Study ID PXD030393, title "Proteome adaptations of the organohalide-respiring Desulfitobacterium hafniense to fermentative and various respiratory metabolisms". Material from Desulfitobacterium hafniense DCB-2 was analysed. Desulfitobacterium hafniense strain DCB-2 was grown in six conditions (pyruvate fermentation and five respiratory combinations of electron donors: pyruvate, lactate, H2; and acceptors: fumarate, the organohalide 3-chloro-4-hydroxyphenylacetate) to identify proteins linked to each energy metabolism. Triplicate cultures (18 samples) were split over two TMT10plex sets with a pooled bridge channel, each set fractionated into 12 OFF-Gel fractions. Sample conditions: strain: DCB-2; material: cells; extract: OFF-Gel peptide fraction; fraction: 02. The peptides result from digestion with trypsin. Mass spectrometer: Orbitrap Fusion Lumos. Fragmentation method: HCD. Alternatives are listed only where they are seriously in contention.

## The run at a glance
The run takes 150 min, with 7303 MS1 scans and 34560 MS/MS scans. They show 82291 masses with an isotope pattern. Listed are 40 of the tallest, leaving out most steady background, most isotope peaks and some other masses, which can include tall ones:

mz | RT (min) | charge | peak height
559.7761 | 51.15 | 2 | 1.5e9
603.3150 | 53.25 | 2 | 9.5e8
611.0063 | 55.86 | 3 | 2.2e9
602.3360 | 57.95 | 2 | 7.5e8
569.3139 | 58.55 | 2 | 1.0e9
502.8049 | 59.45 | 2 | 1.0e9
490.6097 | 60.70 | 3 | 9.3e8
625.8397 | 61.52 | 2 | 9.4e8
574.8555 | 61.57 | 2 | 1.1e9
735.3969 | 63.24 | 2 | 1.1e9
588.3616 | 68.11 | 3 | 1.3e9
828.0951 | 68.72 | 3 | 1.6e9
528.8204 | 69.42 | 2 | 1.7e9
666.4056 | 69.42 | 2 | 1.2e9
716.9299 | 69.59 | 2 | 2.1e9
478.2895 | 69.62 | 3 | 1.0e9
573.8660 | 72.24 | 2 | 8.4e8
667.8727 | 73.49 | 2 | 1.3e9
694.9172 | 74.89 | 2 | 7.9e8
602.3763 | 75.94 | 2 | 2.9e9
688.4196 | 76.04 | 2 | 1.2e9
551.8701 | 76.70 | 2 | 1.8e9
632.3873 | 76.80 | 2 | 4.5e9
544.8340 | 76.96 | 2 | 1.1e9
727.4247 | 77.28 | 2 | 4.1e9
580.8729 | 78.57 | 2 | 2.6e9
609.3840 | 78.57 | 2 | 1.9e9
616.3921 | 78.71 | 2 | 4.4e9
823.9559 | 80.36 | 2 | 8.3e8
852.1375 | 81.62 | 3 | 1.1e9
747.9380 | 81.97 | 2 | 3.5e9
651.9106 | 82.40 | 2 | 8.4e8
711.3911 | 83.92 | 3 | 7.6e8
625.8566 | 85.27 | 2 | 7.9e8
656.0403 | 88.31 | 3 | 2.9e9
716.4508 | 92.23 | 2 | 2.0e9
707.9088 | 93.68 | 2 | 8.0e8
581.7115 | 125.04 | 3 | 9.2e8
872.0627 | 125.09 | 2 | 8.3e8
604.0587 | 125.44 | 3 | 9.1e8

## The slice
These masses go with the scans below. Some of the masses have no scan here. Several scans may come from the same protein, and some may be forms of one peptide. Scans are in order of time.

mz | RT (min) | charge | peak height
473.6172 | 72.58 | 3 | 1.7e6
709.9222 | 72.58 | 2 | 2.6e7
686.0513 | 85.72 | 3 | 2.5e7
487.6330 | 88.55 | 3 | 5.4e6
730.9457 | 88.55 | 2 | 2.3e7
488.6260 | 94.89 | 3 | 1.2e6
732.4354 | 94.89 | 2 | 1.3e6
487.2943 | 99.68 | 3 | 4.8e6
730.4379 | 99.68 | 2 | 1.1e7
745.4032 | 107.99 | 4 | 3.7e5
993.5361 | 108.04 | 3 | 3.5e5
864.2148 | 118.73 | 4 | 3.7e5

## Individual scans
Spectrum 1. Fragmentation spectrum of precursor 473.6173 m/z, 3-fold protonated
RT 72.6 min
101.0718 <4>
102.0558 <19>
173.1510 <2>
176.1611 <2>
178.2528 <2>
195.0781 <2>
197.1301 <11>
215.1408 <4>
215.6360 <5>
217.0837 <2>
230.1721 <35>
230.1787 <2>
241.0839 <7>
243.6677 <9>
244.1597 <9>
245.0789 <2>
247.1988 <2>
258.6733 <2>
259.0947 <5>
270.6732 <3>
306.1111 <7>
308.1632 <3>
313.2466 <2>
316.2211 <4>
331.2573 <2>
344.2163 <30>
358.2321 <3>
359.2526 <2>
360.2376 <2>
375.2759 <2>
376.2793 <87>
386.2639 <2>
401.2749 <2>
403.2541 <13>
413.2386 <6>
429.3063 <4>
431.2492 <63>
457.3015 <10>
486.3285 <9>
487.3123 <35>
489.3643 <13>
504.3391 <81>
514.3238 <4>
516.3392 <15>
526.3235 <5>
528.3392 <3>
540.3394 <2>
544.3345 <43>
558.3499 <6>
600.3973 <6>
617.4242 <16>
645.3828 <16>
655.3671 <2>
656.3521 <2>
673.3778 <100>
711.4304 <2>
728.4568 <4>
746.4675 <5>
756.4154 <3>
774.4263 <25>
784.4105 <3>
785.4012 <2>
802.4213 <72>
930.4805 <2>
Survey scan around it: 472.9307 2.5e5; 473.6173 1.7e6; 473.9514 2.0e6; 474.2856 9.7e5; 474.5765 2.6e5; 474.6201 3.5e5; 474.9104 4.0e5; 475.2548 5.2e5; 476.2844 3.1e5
Peak identities: y1 (376.2793), y2 (504.3391), y3 (617.4242), y4 (746.4675), b1 (344.2163), b2 (431.2492), b3 (544.3345), b4 (673.3778), b5 (802.4213), y1-NH3 (359.2526), y2-H2O (486.3285), y2-NH3 (487.3123), y2-NH3++ (244.1597), y3-NH3 (600.3973), y4-H2O (728.4568), b2-H2O (413.2386), b3-H2O (526.3235), b4-H2O (655.3671), b4-NH3 (656.3521), b5-H2O (784.4105), b5-NH3 (785.4012), a1 (316.2211), a2 (403.2541), a3 (516.3392), a4 (645.3828), a5 (774.4263), internal-EE-H2O (241.0839), internal-EE (259.0947), imm(Q) (101.0718), imm(E) (102.0558), intact tag (230.1721)
Call: (+229.16)-NSLEEIQK(+229.16) (confidence 99%)
From: Molybdenum ABC transporter, periplasmic molybdate-binding protein (Dhaf_4560, B8FWR3)

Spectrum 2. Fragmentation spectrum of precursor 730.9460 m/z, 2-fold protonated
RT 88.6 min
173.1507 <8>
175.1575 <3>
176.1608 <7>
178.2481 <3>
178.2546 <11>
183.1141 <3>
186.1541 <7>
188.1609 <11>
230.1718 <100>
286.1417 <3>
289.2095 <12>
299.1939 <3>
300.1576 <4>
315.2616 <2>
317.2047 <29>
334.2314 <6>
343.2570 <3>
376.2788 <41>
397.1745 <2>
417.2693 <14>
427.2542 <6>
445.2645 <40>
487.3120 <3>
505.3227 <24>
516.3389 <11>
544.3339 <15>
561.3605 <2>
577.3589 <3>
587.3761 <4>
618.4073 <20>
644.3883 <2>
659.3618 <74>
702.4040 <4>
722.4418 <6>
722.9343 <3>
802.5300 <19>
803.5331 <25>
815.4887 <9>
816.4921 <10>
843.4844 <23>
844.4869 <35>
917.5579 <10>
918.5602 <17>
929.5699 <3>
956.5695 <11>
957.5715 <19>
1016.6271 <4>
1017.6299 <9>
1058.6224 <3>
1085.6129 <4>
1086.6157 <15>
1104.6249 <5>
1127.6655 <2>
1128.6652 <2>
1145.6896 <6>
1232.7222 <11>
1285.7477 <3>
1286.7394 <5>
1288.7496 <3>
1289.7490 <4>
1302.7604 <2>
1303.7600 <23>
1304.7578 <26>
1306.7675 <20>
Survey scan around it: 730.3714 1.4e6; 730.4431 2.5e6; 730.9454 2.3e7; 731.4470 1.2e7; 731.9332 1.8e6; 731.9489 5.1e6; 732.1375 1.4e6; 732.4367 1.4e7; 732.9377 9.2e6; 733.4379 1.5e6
Peak identities: y1 (376.2788), y2 (505.3227), y3 (618.4073), y5 (802.5300), y6 (917.5579), y7 (1016.6271), b1 (317.2047), b2 (445.2645), b3 (544.3339), b4 (659.3618), b6 (843.4844), b7 (956.5695), b8 (1085.6129), y2-H2O (487.3120), y8-NH3 (1127.6655), b2-H2O (427.2542), a1 (289.2095), a2 (417.2693), a3 (516.3389), a6 (815.4887), internal-VDA (286.1417), internal-DAL (300.1576), intact tag (230.1718), y8-NH3 isotope (1128.6652)
Call: (+229.16)-SQVDALLEK(+229.16) (confidence 99%)
From: Molybdenum ABC transporter, periplasmic molybdate-binding protein (Dhaf_4560, B8FWR3)

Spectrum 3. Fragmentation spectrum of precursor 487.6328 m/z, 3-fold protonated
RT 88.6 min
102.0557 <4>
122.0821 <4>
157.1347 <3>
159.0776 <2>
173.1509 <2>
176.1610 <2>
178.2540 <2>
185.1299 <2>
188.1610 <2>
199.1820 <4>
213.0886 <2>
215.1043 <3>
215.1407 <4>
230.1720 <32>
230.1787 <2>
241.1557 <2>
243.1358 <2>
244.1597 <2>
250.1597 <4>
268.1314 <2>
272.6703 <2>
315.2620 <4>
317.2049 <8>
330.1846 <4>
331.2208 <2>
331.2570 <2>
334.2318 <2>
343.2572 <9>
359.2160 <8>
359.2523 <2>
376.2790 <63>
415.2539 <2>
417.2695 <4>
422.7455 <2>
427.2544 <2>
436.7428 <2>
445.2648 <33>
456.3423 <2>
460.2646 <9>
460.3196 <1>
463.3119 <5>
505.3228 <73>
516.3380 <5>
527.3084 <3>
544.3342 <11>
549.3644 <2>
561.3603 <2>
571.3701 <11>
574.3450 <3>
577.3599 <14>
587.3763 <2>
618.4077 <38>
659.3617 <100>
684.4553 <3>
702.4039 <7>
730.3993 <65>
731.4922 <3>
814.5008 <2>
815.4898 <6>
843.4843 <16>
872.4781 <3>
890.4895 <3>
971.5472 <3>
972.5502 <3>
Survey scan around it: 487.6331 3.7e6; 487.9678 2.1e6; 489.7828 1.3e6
Same neutral mass as scan 2, at another charge and at about the same time. The peaks in common include scan 2's b1, b2, b3, b4, b6, y1, y2 and y3.
Peak identities: y1 (376.2790), y2 (505.3228), y3 (618.4077), y4 (731.4922), b1 (317.2049), b2 (445.2648), b3 (544.3342), b4 (659.3617), b5 (730.3993), b6 (843.4843), y1-NH3 (359.2523), y2-H2O++ (244.1597), b2-H2O (427.2544), b3-NH3 (527.3084), a2 (417.2695), a3 (516.3380), a5 (702.4039), a6 (815.4898), internal-AL-CO (157.1347), internal-AL (185.1299), internal-VD (215.1043), internal-LE-CO (215.1407), internal-LE (243.1358), imm(E) (102.0557), intact tag (230.1720)
Call: (+229.16)-SQVDALLEK(+229.16) (confidence 99%)
From: Molybdenum ABC transporter, periplasmic molybdate-binding protein (Dhaf_4560, B8FWR3)

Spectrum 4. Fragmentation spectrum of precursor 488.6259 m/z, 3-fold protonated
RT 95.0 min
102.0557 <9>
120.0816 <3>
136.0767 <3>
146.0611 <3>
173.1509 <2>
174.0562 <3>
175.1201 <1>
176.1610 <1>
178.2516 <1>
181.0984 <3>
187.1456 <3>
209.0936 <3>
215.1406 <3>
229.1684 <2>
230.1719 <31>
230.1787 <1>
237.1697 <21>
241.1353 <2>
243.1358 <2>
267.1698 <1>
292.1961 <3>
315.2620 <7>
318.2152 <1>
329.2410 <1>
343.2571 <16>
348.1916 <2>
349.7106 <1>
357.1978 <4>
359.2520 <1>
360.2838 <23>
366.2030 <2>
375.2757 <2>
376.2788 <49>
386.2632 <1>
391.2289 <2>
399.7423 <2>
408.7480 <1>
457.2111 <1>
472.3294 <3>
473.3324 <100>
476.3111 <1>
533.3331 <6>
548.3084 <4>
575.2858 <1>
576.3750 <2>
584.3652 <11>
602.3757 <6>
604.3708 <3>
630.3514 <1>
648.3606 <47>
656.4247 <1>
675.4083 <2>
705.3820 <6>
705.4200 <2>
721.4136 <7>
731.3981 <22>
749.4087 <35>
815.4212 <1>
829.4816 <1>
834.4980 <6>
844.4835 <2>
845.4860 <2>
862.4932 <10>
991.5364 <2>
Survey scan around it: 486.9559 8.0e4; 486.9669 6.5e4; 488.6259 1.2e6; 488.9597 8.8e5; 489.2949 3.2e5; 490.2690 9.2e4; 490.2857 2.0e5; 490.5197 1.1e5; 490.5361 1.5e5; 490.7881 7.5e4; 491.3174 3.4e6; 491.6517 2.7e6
Peak identities: y1 (376.2788), y2 (473.3324), y2++ (237.1697), y3 (602.3757), b1 (343.2571), b2 (533.3331), b3 (648.3606), b4 (749.4087), b5 (862.4932), b6 (991.5364), y1-NH3 (359.2520), y3-H2O (584.3652), b3-H2O (630.3514), b4-H2O (731.3981), b5-H2O (844.4835), a1 (315.2620), a4 (721.4136), a5 (834.4980), internal-TL-CO (187.1456), internal-TL (215.1406), internal-LE (243.1358), imm(E) (102.0557), intact tag (230.1719)
Call: (+229.16)-LW(+3.99)DTLEPK(+229.16) (confidence 90%)
From: Molybdenum ABC transporter, periplasmic molybdate-binding protein (Dhaf_4560, B8FWR3)

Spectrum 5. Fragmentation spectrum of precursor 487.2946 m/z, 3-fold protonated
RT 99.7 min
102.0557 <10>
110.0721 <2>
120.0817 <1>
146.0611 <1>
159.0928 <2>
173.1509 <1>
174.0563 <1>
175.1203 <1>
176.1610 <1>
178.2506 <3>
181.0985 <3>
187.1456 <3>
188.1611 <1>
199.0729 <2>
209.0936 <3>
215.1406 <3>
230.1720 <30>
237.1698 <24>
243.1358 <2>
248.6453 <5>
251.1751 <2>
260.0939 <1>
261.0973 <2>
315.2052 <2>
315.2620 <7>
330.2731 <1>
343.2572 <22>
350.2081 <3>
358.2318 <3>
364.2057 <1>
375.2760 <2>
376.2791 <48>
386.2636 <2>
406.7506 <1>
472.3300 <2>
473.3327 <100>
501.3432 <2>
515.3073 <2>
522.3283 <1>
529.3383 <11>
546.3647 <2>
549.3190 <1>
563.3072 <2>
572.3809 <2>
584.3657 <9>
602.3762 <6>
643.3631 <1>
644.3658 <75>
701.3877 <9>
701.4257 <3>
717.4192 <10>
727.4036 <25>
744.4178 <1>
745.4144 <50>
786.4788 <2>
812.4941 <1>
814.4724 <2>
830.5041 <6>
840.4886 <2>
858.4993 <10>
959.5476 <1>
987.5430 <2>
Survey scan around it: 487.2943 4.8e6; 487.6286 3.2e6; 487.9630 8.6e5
Against scan 4, the neutral mass is about 3.99 Da lighter. Recurring here: scan 4's b1, y1, y2, y2++ and y3. Shifted by that mass: scan 4's b2 to 529.3383, b3 to 644.3658, b4 to 745.4144, b5 to 858.4993, b6 to 987.5430.
Peak identities: y1 (376.2791), y2 (473.3327), y2++ (237.1698), y3 (602.3762), y4++ (358.2318), b1 (343.2572), b2 (529.3383), b3 (644.3658), b4 (745.4144), b5 (858.4993), b6 (987.5430), y3-H2O (584.3657), b4-H2O (727.4036), b5-H2O (840.4886), a1 (315.2620), a2 (501.3432), a4 (717.4192), a5 (830.5041), a6 (959.5476), internal-TL-CO (187.1456), internal-TL (215.1406), internal-LE (243.1358), imm(E) (102.0557), imm(W) (159.0928), intact tag (230.1720)
Call: (+229.16)-LWDTLEPK(+229.16) (confidence 99%)
From: Molybdenum ABC transporter, periplasmic molybdate-binding protein (Dhaf_4560, B8FWR3)

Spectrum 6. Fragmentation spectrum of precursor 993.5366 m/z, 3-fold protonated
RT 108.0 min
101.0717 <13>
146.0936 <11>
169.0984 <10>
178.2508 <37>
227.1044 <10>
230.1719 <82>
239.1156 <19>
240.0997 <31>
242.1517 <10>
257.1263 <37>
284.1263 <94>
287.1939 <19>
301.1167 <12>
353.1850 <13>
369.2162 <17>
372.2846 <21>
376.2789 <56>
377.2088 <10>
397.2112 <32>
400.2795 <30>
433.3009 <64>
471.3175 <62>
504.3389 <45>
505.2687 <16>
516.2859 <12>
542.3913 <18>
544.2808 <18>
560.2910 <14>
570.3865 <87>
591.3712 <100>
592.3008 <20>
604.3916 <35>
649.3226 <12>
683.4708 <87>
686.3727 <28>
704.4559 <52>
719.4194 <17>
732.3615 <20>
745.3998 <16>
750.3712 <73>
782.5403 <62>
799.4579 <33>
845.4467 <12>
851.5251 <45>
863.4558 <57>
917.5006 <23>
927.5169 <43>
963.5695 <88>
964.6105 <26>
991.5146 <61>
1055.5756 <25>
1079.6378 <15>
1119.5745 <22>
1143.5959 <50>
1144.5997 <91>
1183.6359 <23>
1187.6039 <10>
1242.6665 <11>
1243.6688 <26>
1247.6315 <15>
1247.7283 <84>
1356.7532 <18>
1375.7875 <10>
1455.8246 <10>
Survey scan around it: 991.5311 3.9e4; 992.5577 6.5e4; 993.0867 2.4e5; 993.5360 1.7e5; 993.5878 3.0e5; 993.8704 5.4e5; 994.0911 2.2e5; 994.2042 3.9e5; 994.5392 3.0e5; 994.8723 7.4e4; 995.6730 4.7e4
Peak identities: y1 (376.2789), y2 (433.3009), y3 (504.3389), y4 (591.3712), y5 (704.4559), y6 (851.5251), y7 (964.6105), y8 (1079.6378), y10 (1247.7283), y12 (1375.7875), b1 (377.2088), b3 (505.2687), b4 (592.3008), b5 (649.3226), b6 (750.3712), b7 (863.4558), b8 (991.5146), b9 (1119.5745), b10 (1247.6315), b6-CH4SO (686.3727), b6-H2O (732.3615), b7-CH4SO (799.4579), b7-H2O (845.4467), b8-CH4SO (927.5169), b9-CH4SO (1055.5756), b10-CH4SO (1183.6359), internal-PAD (284.1263), internal-ENG (301.1167), internal-PADL (397.2112), internal-PADLF (544.2808), imm(Q) (101.0717), intact tag (230.1719)
Call: (+229.16)-M(+15.99)GASGTLQQQIENGAPADLFISAGK(+229.16) (confidence 99%)
From: Molybdenum ABC transporter, periplasmic molybdate-binding protein (Dhaf_4560, B8FWR3)

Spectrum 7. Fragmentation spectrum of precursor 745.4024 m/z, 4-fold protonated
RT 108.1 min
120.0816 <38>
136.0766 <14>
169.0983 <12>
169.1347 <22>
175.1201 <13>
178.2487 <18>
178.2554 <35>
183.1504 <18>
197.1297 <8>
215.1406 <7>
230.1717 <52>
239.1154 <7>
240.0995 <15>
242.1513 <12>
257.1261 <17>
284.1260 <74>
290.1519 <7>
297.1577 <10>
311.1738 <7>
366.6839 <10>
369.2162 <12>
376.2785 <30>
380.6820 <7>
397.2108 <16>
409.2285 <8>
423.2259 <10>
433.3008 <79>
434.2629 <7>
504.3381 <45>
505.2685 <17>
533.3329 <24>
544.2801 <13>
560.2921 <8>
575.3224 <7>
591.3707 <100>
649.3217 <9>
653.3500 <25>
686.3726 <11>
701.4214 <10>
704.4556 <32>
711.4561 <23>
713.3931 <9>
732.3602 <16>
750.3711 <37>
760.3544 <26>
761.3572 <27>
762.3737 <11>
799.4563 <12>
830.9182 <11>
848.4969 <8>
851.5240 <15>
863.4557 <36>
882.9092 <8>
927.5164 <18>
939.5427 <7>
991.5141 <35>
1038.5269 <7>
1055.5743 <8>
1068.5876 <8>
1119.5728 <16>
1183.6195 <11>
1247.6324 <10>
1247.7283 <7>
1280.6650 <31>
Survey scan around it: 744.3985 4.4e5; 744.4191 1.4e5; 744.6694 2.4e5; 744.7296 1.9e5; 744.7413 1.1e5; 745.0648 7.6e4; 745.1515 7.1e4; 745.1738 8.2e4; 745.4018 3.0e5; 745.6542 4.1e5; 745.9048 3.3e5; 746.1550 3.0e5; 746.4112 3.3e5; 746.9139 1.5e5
The same neutral mass as scan 6, at another charge and at about the same time. The peaks in common include that scan's b10, y1, y2, y3, y4, y5, y6 and y10.
Peak identities: y1 (376.2785), y2 (433.3008), y3 (504.3381), y4 (591.3707), y5 (704.4556), y6 (851.5240), y10 (1247.7283), b3 (505.2685), b5 (649.3217), b6 (750.3711), b7 (863.4557), b8 (991.5141), b9 (1119.5728), b10 (1247.6324), b6-CH4SO (686.3726), b6-H2O (732.3602), b7-CH4SO (799.4563), b8-CH4SO (927.5164), b9-CH4SO (1055.5743), internal-AP (169.0983), internal-TL-H2O (197.1297), internal-TL (215.1406), internal-LQ (242.1513), internal-QQ (257.1261), internal-PAD (284.1260), internal-GAPA (297.1577), internal-PADL (397.2108), internal-PADLF (544.2801), imm(F) (120.0816), intact tag (230.1717)
Call: (+229.16)-M(+15.99)GASGTLQQQIENGAPADLFISAGK(+229.16) (confidence 99%)
From: Molybdenum ABC transporter, periplasmic molybdate-binding protein (Dhaf_4560, B8FWR3)

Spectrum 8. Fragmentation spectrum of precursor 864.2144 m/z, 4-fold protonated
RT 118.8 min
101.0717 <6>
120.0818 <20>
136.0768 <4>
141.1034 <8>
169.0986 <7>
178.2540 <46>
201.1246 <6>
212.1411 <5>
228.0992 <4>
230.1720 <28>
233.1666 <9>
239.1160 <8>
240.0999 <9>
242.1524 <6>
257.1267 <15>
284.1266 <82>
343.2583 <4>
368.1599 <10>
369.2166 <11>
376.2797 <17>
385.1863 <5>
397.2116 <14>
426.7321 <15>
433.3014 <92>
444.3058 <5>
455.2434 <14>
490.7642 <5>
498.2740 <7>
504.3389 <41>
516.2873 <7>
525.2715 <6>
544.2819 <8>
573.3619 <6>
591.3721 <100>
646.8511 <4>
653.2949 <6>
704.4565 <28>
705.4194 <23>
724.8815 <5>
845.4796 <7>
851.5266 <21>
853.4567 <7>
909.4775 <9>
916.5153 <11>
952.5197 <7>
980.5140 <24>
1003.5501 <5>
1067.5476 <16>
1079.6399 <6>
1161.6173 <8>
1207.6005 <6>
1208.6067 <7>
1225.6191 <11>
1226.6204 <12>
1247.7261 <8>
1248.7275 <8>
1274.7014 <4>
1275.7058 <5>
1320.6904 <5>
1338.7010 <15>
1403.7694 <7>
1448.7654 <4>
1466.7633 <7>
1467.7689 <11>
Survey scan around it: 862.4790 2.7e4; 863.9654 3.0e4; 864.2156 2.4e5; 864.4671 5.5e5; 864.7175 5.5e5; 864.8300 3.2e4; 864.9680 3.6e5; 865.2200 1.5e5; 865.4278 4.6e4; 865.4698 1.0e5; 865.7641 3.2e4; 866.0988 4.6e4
Relative to scan 6, the neutral mass is about 475.24 Da heavier. Shared peaks include that scan's y1, y2, y3, y5, y6, y8 and y10. Moved by the same mass: that scan's b3 to 980.5140 (b7 here), b4 to 1067.5476 (b8 here), b6 to 1225.6191 (b10 here), b7 to 1338.7010 (b11 here), b8 to 1466.7633 (b12 here).
Peak identities: y1 (376.2797), y2 (433.3014), y3 (504.3389), y5 (704.4565), y6 (851.5266), y8 (1079.6399), y10 (1247.7261), b1 (343.2583), b2 (444.3058), b3 (591.3721), b4 (705.4194), b6 (909.4775), b7 (980.5140), b8 (1067.5476), b10 (1225.6191), b11 (1338.7010), b12 (1466.7633), b3-H2O (573.3619), b6-CH4SO (845.4796), b7-CH4SO (916.5153), b8-CH4SO (1003.5501), b10-CH4SO (1161.6173), b10-H2O (1207.6005), b11-CH4SO (1274.7014), b11-H2O (1320.6904), b12-H2O (1448.7654), a7 (952.5197), internal-AP-CO (141.1034), internal-AP (169.0986), internal-IS (201.1246), internal-LQ (242.1524), internal-QQ (257.1267), internal-PAD (284.1266), internal-QQQ (385.1863), internal-PADL (397.2116), internal-LQQQ (498.2740), internal-PADLF (544.2819), imm(Q) (101.0717), imm(F) (120.0818), intact tag (230.1720), b10-H2O isotope (1208.6067), b10 isotope (1226.6204), y10 isotope (1248.7275), b11-CH4SO isotope (1275.7058), b12 isotope (1467.7689)
Call: (+229.16)-LTFNM(+15.99)GASGTLQQQIENGAPADLFISAGK(+229.16) (confidence 99%)
From: Molybdenum ABC transporter, periplasmic molybdate-binding protein (Dhaf_4560, B8FWR3)

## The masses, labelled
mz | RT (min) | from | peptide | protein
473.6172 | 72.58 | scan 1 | (+229.16)-NSLEEIQK(+229.16) | Molybdenum ABC transporter, periplasmic molybdate-binding protein (B8FWR3)
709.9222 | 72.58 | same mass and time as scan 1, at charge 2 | (+229.16)-NSLEEIQK(+229.16) | Molybdenum ABC transporter, periplasmic molybdate-binding protein (B8FWR3)
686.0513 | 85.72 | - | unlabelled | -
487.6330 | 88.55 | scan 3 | (+229.16)-SQVDALLEK(+229.16) | Molybdenum ABC transporter, periplasmic molybdate-binding protein (B8FWR3)
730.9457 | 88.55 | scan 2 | (+229.16)-SQVDALLEK(+229.16) | Molybdenum ABC transporter, periplasmic molybdate-binding protein (B8FWR3)
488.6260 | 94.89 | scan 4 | (+229.16)-LW(+3.99)DTLEPK(+229.16) | Molybdenum ABC transporter, periplasmic molybdate-binding protein (B8FWR3)
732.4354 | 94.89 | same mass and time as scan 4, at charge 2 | (+229.16)-LW(+3.99)DTLEPK(+229.16) | Molybdenum ABC transporter, periplasmic molybdate-binding protein (B8FWR3)
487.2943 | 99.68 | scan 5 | (+229.16)-LWDTLEPK(+229.16) | Molybdenum ABC transporter, periplasmic molybdate-binding protein (B8FWR3)
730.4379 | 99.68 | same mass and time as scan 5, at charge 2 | (+229.16)-LWDTLEPK(+229.16) | Molybdenum ABC transporter, periplasmic molybdate-binding protein (B8FWR3)
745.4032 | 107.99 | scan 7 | (+229.16)-M(+15.99)GASGTLQQQIENGAPADLFISAGK(+229.16) | Molybdenum ABC transporter, periplasmic molybdate-binding protein (B8FWR3)
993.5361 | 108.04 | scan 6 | (+229.16)-M(+15.99)GASGTLQQQIENGAPADLFISAGK(+229.16) | Molybdenum ABC transporter, periplasmic molybdate-binding protein (B8FWR3)
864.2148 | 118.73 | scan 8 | (+229.16)-LTFNM(+15.99)GASGTLQQQIENGAPADLFISAGK(+229.16) | Molybdenum ABC transporter, periplasmic molybdate-binding protein (B8FWR3)

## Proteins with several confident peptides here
- Scans 1, 2, 3, 4, 5, 6, 7 and 8: 5 peptides of Molybdenum ABC transporter, periplasmic molybdate-binding protein (Dhaf_4560, B8FWR3). These scans cover residues 61-68, 79-116 and 180-187 of its 279 residues.